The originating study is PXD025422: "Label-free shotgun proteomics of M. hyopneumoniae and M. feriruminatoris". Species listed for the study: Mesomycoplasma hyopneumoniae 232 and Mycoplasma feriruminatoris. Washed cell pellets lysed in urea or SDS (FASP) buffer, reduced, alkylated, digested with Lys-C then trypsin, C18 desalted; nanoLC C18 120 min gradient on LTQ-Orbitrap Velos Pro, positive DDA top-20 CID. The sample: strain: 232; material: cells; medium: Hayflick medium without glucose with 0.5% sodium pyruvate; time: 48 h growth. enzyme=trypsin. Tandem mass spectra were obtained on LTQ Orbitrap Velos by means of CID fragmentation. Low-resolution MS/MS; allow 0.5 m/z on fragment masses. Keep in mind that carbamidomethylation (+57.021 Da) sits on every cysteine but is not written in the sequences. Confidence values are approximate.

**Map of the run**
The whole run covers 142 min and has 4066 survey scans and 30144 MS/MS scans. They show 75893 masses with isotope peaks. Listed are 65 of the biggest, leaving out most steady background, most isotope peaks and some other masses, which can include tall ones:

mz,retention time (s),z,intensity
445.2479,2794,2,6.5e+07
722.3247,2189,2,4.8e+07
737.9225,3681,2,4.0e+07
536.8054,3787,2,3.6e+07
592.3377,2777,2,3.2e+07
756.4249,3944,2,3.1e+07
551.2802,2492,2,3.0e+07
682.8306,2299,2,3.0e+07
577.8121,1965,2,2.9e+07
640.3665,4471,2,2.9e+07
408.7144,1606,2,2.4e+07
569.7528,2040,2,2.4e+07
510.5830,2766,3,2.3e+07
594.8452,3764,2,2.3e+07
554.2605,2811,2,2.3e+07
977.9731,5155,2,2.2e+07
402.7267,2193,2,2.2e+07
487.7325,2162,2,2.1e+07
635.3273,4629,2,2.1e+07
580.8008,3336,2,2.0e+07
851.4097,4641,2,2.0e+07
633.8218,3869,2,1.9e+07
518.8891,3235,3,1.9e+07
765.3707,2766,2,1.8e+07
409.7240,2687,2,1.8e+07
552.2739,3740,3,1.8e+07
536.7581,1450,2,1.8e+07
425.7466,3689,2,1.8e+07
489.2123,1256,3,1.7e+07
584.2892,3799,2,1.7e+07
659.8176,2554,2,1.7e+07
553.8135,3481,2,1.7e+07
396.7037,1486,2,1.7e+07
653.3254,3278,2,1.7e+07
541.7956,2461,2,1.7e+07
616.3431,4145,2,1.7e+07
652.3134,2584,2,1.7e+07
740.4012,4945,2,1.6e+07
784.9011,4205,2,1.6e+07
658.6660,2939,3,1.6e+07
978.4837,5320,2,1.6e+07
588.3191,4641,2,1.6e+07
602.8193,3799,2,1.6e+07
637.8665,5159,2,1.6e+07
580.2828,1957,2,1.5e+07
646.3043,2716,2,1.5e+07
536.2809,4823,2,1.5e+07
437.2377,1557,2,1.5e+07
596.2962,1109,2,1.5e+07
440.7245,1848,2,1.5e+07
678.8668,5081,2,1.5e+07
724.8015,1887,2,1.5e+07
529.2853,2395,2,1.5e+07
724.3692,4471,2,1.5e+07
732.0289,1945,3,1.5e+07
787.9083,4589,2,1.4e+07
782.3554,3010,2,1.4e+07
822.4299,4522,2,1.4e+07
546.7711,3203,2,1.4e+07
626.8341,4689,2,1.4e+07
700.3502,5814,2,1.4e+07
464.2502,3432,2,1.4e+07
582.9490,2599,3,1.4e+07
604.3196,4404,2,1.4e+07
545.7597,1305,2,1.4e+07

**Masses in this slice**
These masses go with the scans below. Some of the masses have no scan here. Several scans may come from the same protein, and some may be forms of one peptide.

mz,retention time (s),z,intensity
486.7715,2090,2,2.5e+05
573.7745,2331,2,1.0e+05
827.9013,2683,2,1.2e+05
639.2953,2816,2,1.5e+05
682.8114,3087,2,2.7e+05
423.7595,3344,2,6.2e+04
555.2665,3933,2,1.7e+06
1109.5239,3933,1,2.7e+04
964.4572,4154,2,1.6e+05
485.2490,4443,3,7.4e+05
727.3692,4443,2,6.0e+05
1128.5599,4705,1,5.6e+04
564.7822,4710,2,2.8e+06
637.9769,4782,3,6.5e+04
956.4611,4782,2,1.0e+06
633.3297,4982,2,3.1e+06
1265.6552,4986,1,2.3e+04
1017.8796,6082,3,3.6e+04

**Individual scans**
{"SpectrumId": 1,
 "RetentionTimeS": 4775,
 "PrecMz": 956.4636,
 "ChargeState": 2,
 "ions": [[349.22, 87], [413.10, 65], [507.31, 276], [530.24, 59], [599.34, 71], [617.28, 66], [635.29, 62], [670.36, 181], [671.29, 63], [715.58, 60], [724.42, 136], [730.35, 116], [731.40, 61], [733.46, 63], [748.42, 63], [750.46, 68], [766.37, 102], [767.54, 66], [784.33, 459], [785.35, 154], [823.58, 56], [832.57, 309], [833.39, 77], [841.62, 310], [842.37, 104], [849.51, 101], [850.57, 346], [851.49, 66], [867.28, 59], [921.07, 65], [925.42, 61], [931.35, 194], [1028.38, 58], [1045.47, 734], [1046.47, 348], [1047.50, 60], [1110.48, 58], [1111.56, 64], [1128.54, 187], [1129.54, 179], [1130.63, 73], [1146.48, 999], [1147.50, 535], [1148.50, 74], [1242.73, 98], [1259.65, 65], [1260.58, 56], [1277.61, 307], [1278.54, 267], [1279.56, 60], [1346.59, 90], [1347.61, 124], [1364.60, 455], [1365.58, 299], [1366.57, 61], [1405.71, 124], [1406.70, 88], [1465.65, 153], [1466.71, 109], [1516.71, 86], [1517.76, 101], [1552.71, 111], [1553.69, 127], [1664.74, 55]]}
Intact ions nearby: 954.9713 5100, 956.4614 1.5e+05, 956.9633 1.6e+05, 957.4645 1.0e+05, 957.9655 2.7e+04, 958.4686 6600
Fragment matches:
- y3+, 349.22
- y5+, 507.31
- y6+, 670.36
- y7+, 784.33
- y8+, 931.35
- y9+, 1045.47
- y10+, 1146.48
- y11+, 1277.61
- y12+, 1364.60
- y13+, 1465.65
- y13++, 733.46
- y14+, 1552.71
- y15++, 850.57
- b6+, 635.29
- b7+, 766.37
- b8+, 867.28
- b10+, 1128.54
- b11+, 1242.73
- b12+, 1405.71
- b15+, 1664.74
- y9-NH3+, 1028.38
- y11-H2O+, 1259.65
- y12-H2O+, 1346.59
- y12-NH3+, 1347.61
- y13-H2O++, 724.42
- y15-H2O++, 841.62
- b5-H2O+, 530.24
- b6-H2O+, 617.28
- b7-H2O+, 748.42
- b8-H2O+, 849.51
- b10-H2O+, 1110.48
- b10-NH3+, 1111.56
- y6+ 13C, 671.29
- b7+ 13C, 767.54
- y7+ 13C, 785.35
- y9+ 13C, 1046.47
- y10+ 13C, 1147.50
- y11+ 13C, 1278.54
- y12+ 13C, 1365.58
- b12+ 13C, 1406.70
- y13+ 13C, 1466.71
- y14+ 13C, 1553.69
Candidates, best first:
#1 IVFSTSMTNFNYSATTK (99%)

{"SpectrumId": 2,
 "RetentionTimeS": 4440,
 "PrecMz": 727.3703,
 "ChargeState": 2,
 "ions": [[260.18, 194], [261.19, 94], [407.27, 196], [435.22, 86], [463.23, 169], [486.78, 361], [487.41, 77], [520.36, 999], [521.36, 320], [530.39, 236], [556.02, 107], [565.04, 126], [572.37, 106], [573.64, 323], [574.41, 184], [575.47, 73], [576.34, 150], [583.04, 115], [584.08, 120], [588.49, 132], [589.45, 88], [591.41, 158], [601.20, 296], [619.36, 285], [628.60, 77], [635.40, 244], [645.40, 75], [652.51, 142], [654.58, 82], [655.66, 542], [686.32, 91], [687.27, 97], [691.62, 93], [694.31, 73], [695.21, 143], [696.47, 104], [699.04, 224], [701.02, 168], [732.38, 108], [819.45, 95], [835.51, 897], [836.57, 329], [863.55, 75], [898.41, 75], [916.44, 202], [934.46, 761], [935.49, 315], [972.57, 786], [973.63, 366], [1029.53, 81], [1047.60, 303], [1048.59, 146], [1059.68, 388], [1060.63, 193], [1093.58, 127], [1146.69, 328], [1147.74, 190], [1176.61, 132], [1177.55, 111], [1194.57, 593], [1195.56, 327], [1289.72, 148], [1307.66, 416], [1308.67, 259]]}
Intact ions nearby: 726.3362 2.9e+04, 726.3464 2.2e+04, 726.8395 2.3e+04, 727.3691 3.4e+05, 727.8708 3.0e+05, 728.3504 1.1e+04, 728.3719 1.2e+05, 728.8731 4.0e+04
Fragment matches:
- y2+, 260.18
- y3+, 407.27
- y4+, 520.36
- y5+, 635.40
- y7+, 835.51
- y8+, 972.57
- y8++, 486.78
- y9+, 1059.68
- y9++, 530.39
- y10+, 1146.69
- y11++, 655.66
- y12++, 699.04
- b6+, 619.36
- b7+, 732.38
- b8+, 819.45
- b9+, 934.46
- b10+, 1047.60
- b11+, 1194.57
- b12+, 1307.66
- b6-H2O+, 601.20
- b9-H2O+, 916.44
- b10-H2O+, 1029.53
- b11-H2O+, 1176.61
- b12-H2O+, 1289.72
- b12-H2O++, 645.40
- y4+ 13C, 521.36
- y7+ 13C, 836.57
- b9+ 13C, 935.49
- y8+ 13C, 973.63
- b10+ 13C, 1048.59
- y9+ 13C, 1060.63
- y10+ 13C, 1147.74
- b11-H2O+ 13C, 1177.55
- b11+ 13C, 1195.56
- b12+ 13C, 1308.67
Candidates, best first:
#1 GSYSSHLSDLFIK (99%)

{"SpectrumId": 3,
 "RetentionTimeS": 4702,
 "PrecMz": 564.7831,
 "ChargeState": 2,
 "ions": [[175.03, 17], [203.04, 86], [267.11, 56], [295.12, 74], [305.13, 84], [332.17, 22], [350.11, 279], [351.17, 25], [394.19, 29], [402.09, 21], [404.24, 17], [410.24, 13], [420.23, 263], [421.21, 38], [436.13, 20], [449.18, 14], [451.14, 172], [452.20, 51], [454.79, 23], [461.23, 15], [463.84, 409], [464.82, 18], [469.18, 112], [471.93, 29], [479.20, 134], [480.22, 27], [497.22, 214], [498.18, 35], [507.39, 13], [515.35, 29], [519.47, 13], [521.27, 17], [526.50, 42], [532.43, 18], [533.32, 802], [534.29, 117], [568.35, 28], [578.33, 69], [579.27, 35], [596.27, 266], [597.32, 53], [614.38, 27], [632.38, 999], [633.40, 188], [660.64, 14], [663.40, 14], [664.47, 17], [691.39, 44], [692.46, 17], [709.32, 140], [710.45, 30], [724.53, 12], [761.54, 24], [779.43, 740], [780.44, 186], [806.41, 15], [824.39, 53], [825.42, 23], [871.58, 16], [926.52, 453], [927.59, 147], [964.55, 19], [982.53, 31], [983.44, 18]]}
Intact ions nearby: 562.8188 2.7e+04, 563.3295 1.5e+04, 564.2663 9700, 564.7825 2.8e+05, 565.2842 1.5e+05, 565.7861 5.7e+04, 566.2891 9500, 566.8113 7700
Fragment matches:
- y3+, 305.13
- y4+, 420.23
- y5+, 533.32
- y5++, 267.11
- y6+, 632.38
- y7+, 779.43
- y8+, 926.52
- y8++, 463.84
- b2+, 203.04
- b3+, 350.11
- b4+, 497.22
- b5+, 596.27
- b6+, 709.32
- b7+, 824.39
- b9+, 982.53
- y5-H2O+, 515.35
- y6-H2O+, 614.38
- y7-H2O+, 761.54
- y8-H2O++, 454.79
- b3-H2O+, 332.17
- b4-H2O+, 479.20
- b5-H2O+, 578.33
- b6-H2O+, 691.39
- b7-H2O+, 806.41
- a4+, 469.18
- a5+, 568.35
- b3+ 13C, 351.17
- y4+ 13C, 421.21
- b4+ 13C, 498.18
- y5+ 13C, 534.29
- b5+ 13C, 597.32
- y6+ 13C, 633.40
- b6-H2O+ 13C, 692.46
- b6+ 13C, 710.45
- y7+ 13C, 780.44
- b7+ 13C, 825.42
- y8+ 13C, 927.59
- b9+ 13C, 983.44
Candidates, best first:
#1 SDFFVLDGTK (99%)

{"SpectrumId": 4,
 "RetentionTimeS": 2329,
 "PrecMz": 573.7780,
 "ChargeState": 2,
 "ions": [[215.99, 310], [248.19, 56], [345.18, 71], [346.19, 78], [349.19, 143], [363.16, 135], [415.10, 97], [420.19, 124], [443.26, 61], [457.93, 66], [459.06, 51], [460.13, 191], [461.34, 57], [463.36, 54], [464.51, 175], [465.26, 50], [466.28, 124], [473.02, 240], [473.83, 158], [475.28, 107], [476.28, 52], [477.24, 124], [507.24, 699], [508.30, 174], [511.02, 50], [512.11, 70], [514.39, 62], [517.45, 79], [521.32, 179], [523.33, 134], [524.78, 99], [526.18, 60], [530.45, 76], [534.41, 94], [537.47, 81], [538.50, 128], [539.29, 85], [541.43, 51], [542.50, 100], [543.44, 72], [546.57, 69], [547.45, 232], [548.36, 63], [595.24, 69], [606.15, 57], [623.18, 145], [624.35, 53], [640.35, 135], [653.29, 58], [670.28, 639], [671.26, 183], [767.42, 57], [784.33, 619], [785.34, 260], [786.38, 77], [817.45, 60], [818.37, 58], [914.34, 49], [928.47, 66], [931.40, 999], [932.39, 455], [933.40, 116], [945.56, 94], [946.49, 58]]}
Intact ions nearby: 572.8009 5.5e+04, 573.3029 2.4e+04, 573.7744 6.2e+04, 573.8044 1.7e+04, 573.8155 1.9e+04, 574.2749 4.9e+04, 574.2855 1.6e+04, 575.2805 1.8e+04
Relative to scan 1, the neutral mass is about 765.37 Da lighter. Recurring here: that scan's y3+, y5+, y6+, y7+ and y8+. Moved by the same mass: scan 1's b10+ to 363.16 (b3+ here), b11+ to 477.24 (b4+ here), b12+ to 640.35 (b5+ here).
Fragment matches:
- y2+, 248.19
- y3+, 349.19
- y4+, 420.19
- y5+, 507.24
- y6+, 670.28
- y7+, 784.33
- y8+, 931.40
- y8++, 466.28
- y9++, 523.33
- b2+, 215.99
- b3+, 363.16
- b4+, 477.24
- b5+, 640.35
- y6-NH3+, 653.29
- y7-NH3+, 767.42
- y8-NH3+, 914.34
- b3-H2O+, 345.18
- b3-NH3+, 346.19
- b4-NH3+, 460.13
- b5-NH3+, 623.18
- y5+ 13C, 508.30
- b5-NH3+ 13C, 624.35
- y6+ 13C, 671.26
- y7+ 13C, 785.34
- y8+ 13C, 932.39
Candidates, best first:
#1 TNFNYSATTK (99%)

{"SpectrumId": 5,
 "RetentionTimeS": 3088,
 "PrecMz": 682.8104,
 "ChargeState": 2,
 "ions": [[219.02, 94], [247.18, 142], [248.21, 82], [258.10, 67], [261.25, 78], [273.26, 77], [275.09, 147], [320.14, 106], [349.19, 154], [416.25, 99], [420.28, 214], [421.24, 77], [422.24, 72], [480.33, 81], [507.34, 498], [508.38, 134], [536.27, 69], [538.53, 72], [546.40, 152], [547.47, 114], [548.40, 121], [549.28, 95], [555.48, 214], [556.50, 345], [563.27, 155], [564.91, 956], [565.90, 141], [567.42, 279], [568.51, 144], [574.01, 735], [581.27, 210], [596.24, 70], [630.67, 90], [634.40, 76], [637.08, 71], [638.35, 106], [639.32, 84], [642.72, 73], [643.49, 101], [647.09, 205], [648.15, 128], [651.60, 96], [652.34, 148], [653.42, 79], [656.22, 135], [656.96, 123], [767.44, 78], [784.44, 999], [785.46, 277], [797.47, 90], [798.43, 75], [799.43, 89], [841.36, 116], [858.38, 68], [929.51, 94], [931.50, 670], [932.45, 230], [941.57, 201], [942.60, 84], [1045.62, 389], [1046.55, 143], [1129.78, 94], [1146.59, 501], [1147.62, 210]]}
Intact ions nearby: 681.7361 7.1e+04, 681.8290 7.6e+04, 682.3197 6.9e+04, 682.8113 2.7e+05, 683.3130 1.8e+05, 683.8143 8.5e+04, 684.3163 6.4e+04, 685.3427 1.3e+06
Against scan 4, the neutral mass is about 218.06 Da heavier. The peaks in common include that scan's y2+, y3+, y4+, y5+, y7+ and y8+. Moved by the same mass: scan 4's b3+ to 581.27 (b5+ here), b5+ to 858.38 (b7+ here).
Fragment matches:
- y2+, 248.21
- y3+, 349.19
- y4+, 420.28
- y5+, 507.34
- y7+, 784.44
- y8+, 931.50
- y9+, 1045.62
- y10+, 1146.59
- y10++, 574.01
- b2+, 219.02
- b3+, 320.14
- b5+, 581.27
- b7+, 858.38
- y6-H2O+, 652.34
- y7-NH3+, 767.44
- y10-H2O++, 564.91
- b4-H2O+, 416.25
- b5-H2O+, 563.27
- b7-NH3+, 841.36
- y4+ 13C, 421.24
- y5+ 13C, 508.38
- y7+ 13C, 785.46
- y8+ 13C, 932.45
- y9+ 13C, 1046.55
- y10+ 13C, 1147.62
Candidates, best first:
#1 SMTNFNYSATTK (99%)

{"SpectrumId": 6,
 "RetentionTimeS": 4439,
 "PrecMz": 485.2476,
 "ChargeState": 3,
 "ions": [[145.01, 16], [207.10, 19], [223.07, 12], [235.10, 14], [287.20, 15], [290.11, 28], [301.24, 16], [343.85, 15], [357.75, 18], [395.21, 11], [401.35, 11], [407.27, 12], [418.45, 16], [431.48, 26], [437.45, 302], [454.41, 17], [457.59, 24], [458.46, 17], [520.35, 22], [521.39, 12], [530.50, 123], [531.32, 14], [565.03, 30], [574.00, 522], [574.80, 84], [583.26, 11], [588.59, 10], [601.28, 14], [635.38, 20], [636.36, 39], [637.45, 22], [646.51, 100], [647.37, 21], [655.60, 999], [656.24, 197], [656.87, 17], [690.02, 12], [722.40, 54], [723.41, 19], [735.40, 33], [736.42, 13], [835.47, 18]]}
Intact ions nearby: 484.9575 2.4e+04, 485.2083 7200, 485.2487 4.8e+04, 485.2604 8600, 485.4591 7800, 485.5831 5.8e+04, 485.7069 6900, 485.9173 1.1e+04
The same neutral mass as scan 2, in a different charge state and at about the same time. Recurring here: scan 2's y4+, y5+, y9++ and y11++.
Fragment matches:
- y4+, 520.35
- y5+, 635.38
- y6+, 722.40
- y9++, 530.50
- y10++, 574.00
- y11++, 655.60
- y11+++, 437.45
- y10-H2O++, 565.03
- y11-H2O++, 646.51
- b3-H2O+, 290.11
- y6+ 13C, 723.41
Candidates, best first:
#1 GSYSSHLSDLFIK (99%)

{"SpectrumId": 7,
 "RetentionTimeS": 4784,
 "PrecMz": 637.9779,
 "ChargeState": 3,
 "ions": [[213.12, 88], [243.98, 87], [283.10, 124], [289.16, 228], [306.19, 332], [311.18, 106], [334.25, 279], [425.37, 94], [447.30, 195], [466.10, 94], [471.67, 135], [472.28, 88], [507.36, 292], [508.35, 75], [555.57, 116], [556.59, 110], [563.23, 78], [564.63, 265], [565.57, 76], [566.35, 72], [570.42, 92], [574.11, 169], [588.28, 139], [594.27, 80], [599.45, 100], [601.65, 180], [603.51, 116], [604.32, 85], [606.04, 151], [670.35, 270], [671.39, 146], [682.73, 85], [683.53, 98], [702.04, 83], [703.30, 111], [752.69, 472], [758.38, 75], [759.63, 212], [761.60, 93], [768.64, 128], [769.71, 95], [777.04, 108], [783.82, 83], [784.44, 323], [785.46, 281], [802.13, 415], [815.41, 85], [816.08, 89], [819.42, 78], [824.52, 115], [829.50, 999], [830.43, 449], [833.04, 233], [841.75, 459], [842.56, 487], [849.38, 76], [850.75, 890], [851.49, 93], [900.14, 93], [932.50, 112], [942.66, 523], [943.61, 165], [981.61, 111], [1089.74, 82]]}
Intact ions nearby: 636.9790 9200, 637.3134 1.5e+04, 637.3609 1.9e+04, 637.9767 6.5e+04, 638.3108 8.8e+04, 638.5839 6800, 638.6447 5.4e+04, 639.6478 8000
The same neutral mass as scan 1, at another charge and at about the same time. Shared peaks include scan 1's y5+, y6+, y7+ and y15++.
Fragment matches:
- y5+, 507.36
- y6+, 670.35
- y7+, 784.44
- y10++, 574.11
- y12++, 682.73
- y14++, 777.04
- y15++, 850.75
- y16++, 900.14
- b2+, 213.12
- b4+, 447.30
- b9+, 981.61
- b12++, 703.30
- b15++, 833.04
- b8-H2O+, 849.38
- b8-H2O++, 425.37
- y5+ 13C, 508.35
- y6+ 13C, 671.39
Candidates, best first:
#1 IVFSTSMTNFNYSATTK (99%)

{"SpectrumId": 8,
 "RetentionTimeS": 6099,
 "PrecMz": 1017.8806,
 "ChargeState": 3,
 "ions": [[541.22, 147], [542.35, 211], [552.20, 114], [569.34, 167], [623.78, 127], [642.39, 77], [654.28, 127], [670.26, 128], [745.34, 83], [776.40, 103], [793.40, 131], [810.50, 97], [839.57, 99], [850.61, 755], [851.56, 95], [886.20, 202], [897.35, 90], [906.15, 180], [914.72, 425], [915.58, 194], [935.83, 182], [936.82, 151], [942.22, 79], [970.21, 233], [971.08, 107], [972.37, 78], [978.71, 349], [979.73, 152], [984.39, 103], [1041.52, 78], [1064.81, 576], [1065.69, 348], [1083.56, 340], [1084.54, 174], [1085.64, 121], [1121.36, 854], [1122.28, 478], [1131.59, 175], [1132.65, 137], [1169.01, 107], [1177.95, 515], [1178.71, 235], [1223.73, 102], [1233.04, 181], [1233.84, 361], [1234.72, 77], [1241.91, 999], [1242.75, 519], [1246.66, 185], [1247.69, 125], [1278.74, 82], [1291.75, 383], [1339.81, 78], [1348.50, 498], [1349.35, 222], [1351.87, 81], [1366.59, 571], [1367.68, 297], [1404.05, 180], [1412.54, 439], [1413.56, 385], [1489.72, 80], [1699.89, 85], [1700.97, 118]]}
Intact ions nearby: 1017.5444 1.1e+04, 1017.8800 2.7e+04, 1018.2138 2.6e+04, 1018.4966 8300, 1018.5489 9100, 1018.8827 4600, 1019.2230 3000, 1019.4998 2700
Fragment matches:
- y8+, 839.57
- y10+, 1083.56
- y10++, 542.35
- y11+, 1246.66
- y11++, 623.78
- y13+, 1489.72
- y13++, 745.34
- y15+, 1699.89
- y15++, 850.61
- y16++, 886.20
- y17++, 914.72
- y18++, 978.71
- y20++, 1064.81
- y21++, 1121.36
- y22++, 1177.95
- y23++, 1241.91
- y25++, 1348.50
- y26++, 1412.54
- y26+++, 942.22
- b5+, 569.34
- b7+, 810.50
- b11+, 1223.73
- b13+, 1351.87
- b18++, 984.39
- b5-NH3+, 552.20
- a5+, 541.22
- y10+ 13C, 1084.54
- y11+ 13C, 1247.69
Candidates, best first:
#1 NIQNVQILTAQGAPLGWYPFGNHSALIK via the M+1 peak (98%)

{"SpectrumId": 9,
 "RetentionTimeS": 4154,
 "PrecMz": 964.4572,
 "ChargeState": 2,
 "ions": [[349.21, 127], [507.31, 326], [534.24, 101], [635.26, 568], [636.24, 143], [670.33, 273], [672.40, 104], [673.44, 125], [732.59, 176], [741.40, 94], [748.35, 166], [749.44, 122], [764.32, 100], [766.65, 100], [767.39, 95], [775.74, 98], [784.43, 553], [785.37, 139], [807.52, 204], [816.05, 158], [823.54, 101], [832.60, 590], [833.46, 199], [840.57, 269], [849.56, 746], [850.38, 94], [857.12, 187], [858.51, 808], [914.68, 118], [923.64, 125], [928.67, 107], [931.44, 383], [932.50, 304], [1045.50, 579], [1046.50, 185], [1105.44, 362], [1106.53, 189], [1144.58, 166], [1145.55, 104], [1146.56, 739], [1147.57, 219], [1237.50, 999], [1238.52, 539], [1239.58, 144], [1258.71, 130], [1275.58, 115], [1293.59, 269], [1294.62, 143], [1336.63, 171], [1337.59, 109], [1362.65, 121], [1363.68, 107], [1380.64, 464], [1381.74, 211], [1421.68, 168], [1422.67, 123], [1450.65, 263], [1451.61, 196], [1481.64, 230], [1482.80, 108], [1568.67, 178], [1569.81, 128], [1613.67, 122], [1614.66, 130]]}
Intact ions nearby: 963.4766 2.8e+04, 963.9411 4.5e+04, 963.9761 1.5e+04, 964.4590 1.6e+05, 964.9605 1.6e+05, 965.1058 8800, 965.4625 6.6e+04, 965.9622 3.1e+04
Compared with scan 1, the neutral mass is about 15.99 Da heavier. Shared peaks include that scan's b6+, y3+, y5+, y6+, y7+, y8+, y9+ and y10+. Shifted by that mass: that scan's b10+ to 1144.58, b11+ to 1258.71, b12+ to 1421.68, y11+ to 1293.59, y12+ to 1380.64.
Fragment matches:
- y3+, 349.21
- y5+, 507.31
- y6+, 670.33
- y7+, 784.43
- y8+, 931.44
- y9+, 1045.50
- y10+, 1146.56
- y11+, 1293.59
- y12+, 1380.64
- y13+, 1481.64
- y13++, 741.40
- y14+, 1568.67
- y15++, 858.51
- b6+, 635.26
- b10+, 1144.58
- b11+, 1258.71
- b12+, 1421.68
- y7-NH3+, 767.39
- y11-H2O+, 1275.58
- y12-H2O+, 1362.65
- y15-H2O++, 849.56
- b7-H2O+, 764.32
- b6+ 13C, 636.24
- y7+ 13C, 785.37
- y9+ 13C, 1046.50
- b10+ 13C, 1145.55
- y10+ 13C, 1147.57
- y11+ 13C, 1294.62
- y12-H2O+ 13C, 1363.68
- y12+ 13C, 1381.74
- b12+ 13C, 1422.67
- y13+ 13C, 1482.80
- y14+ 13C, 1569.81
Candidates, best first:
#1 IVFSTSM(ox)TNFNYSATTK (99%)

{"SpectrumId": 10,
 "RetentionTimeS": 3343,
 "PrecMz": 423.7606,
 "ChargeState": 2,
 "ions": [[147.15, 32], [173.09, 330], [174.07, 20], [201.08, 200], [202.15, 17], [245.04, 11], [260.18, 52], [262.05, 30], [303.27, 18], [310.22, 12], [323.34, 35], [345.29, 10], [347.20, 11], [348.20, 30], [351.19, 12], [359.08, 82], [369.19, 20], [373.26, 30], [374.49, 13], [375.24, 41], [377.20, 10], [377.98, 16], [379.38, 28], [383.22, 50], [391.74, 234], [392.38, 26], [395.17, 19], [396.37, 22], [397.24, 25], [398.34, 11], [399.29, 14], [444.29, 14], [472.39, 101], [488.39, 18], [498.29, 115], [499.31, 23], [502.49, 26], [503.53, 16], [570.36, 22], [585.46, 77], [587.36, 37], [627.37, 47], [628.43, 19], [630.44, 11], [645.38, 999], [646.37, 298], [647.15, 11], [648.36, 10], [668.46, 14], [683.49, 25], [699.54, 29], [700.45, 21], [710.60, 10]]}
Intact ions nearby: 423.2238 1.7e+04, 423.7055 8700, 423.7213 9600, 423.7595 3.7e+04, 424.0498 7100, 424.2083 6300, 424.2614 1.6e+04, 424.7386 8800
Fragment matches:
- y1+, 147.15
- y2+, 260.18
- y4+, 472.39
- y5+, 585.46
- y6+, 699.54
- b2+, 262.05
- b3+, 375.24
- b5+, 587.36
- b6+, 700.45
- b5-NH3+, 570.36
- b6-NH3+, 683.49
Candidates, best first:
#1 M(ox)NILVIK (90%)

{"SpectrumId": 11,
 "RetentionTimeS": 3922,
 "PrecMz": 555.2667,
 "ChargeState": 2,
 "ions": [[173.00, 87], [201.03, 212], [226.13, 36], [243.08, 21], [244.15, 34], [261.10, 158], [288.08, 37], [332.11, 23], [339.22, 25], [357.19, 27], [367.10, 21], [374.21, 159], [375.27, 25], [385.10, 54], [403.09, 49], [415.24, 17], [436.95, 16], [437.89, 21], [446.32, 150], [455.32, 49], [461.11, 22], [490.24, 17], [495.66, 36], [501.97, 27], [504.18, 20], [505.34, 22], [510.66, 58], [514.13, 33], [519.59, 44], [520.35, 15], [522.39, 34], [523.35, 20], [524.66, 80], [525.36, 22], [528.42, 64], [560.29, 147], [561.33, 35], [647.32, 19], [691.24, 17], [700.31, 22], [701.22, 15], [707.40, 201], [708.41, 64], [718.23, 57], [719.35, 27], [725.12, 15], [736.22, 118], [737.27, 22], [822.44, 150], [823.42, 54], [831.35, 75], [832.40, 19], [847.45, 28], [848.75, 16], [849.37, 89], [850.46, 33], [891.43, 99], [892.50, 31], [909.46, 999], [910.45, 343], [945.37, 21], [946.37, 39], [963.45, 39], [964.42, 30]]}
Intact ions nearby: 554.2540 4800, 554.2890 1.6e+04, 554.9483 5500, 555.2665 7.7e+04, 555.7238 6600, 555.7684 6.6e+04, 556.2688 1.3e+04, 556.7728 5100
Fragment matches:
- y2+, 261.10
- y3+, 374.21
- y4+, 560.29
- y5+, 707.40
- y6+, 822.44
- y7+, 909.46
- y7++, 455.32
- b2+, 201.03
- b3+, 288.08
- b4+, 403.09
- b6+, 736.22
- b7+, 849.37
- b8+, 963.45
- y2-H2O+, 243.08
- y2-NH3+, 244.15
- y3-NH3+, 357.19
- y7-H2O+, 891.43
- y7-H2O++, 446.32
- b4-H2O+, 385.10
- b6-H2O+, 718.23
- b7-H2O+, 831.35
- b8-H2O+, 945.37
- b8-NH3+, 946.37
- a2+, 173.00
- y3+ 13C, 375.27
- y4+ 13C, 561.33
- y5+ 13C, 708.41
- b6-H2O+ 13C, 719.35
- b6+ 13C, 737.27
- y6+ 13C, 823.42
- b7-H2O+ 13C, 832.40
- b7+ 13C, 850.46
- y7-H2O+ 13C, 892.50
- y7+ 13C, 910.45
- b8+ 13C, 964.42
Candidates, best first:
#1 AESDFWINK (99%)

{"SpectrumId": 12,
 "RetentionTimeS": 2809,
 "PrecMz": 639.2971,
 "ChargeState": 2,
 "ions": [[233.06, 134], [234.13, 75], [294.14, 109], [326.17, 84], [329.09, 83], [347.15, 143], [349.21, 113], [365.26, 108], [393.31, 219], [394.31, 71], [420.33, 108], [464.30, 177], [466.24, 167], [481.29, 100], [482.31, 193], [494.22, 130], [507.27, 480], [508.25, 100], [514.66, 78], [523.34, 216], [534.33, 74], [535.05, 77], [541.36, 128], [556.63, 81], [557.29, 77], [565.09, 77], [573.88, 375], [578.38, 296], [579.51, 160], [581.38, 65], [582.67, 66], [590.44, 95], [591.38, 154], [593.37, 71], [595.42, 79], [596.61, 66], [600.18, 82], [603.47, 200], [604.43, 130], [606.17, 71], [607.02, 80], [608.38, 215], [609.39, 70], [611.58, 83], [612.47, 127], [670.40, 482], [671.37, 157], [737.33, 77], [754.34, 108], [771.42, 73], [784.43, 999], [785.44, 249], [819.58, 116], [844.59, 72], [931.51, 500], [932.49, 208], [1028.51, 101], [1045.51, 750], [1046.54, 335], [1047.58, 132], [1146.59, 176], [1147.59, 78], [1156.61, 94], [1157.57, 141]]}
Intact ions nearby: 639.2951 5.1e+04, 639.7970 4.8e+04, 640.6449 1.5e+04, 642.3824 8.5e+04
Against scan 5, this peptide measures about 87.03 Da lighter. Recurring here: that scan's y3+, y4+, y5+, y7+, y8+, y9+, y10+ and y10++. Shifted by that mass: scan 5's b3+ to 233.06 (b2+ here), b5+ to 494.22 (b4+ here), b7+ to 771.42 (b6+ here).
Fragment matches:
- y3+, 349.21
- y4+, 420.33
- y5+, 507.27
- y6+, 670.40
- y7+, 784.43
- y8+, 931.51
- y9+, 1045.51
- y9++, 523.34
- y10+, 1146.59
- y10++, 573.88
- b2+, 233.06
- b3+, 347.15
- b4+, 494.22
- b5+, 608.38
- b6+, 771.42
- y9-NH3+, 1028.51
- b3-H2O+, 329.09
- b6-NH3+, 754.34
- a4+ or y8++, 466.24
- y5+ 13C, 508.25
- b5+ 13C, 609.39
- y6+ 13C, 671.37
- y7+ 13C, 785.44
- y8+ 13C, 932.49
- y9+ 13C, 1046.54
- y10+ 13C, 1147.59
Candidates, best first:
#1 MTNFNYSATTK (99%)

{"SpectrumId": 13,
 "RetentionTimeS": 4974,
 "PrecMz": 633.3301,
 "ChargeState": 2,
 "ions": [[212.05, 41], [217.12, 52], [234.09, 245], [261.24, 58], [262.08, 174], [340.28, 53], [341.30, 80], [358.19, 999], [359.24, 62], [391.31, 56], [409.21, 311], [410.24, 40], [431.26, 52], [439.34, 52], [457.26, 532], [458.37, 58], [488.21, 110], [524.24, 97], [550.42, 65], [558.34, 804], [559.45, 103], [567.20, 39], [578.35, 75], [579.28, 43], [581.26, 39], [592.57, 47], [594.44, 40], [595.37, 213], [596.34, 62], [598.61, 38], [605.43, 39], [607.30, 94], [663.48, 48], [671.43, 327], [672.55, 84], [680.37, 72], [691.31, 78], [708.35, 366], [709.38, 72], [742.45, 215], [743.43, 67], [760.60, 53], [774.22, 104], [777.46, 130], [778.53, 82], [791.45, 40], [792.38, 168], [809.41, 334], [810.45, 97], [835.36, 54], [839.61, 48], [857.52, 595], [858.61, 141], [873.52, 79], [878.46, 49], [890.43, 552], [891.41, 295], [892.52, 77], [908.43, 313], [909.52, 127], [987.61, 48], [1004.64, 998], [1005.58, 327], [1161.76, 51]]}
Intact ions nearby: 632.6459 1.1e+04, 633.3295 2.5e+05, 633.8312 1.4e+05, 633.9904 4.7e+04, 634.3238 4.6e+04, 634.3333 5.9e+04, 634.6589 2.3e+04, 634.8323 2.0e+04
Fragment matches:
- y2+, 261.24
- y3+, 358.19
- y4+, 457.26
- y5+, 558.34
- y6+, 671.43
- y7+, 742.45
- y8+, 857.52
- y9+, 1004.64
- b2+, 262.08
- b3+, 409.21
- b4+, 524.24
- b5+, 595.37
- b6+, 708.35
- b7+, 809.41
- b8+, 908.43
- y3-H2O+, 340.28
- y3-NH3+, 341.30
- y4-H2O+, 439.34
- y8-H2O+, 839.61
- b3-H2O+, 391.31
- b5-NH3+, 578.35
- b6-NH3+, 691.31
- b7-H2O+, 791.45
- b7-NH3+, 792.38
- b8-H2O+, 890.43
- a2+, 234.09
- a6+, 680.37
- y3+ 13C, 359.24
- b3+ 13C, 410.24
- y4+ 13C, 458.37
- y5+ 13C, 559.45
- b5+ 13C, 596.34
- y6+ 13C, 672.55
- b6+ 13C, 709.38
- y7+ 13C, 743.43
- b7+ 13C, 810.45
- y8+ 13C, 858.61
- b8+ 13C, 909.52
Candidates, best first:
#1 NFFDAITVPNK (99%)

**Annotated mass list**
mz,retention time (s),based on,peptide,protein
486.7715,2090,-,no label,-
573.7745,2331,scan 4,TNFNYSATTK,azoR
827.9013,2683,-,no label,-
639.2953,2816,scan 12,MTNFNYSATTK,azoR
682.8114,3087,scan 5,SMTNFNYSATTK,azoR
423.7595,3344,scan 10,M(ox)NILVIK,azoR
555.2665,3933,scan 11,AESDFWINK,azoR
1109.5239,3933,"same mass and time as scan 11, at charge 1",AESDFWINK,azoR
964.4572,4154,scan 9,IVFSTSM(ox)TNFNYSATTK,azoR
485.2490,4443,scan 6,GSYSSHLSDLFIK,azoR
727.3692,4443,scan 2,GSYSSHLSDLFIK,azoR
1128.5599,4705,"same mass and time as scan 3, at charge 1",SDFFVLDGTK,azoR
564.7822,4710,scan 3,SDFFVLDGTK,azoR
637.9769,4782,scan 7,IVFSTSMTNFNYSATTK,azoR
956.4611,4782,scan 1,IVFSTSMTNFNYSATTK,azoR
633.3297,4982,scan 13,NFFDAITVPNK,azoR
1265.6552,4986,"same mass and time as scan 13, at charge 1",NFFDAITVPNK,azoR
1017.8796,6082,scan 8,NIQNVQILTAQGAPLGWYPFGNHSALIK via the M+1 peak,azoR

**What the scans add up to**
- Scans 1, 2, 3, 4, 5, 6, 7, 8, 9, 10, 11, 12 and 13: 10 peptides of FMN-dependent NADH:quinone oxidoreductase (azoR, Q600K1, Mesomycoplasma hyopneumoniae). These scans cover residues 1-7, 15-27, 67-75, 82-109, 126-153 and 165-174 of its 201 residues.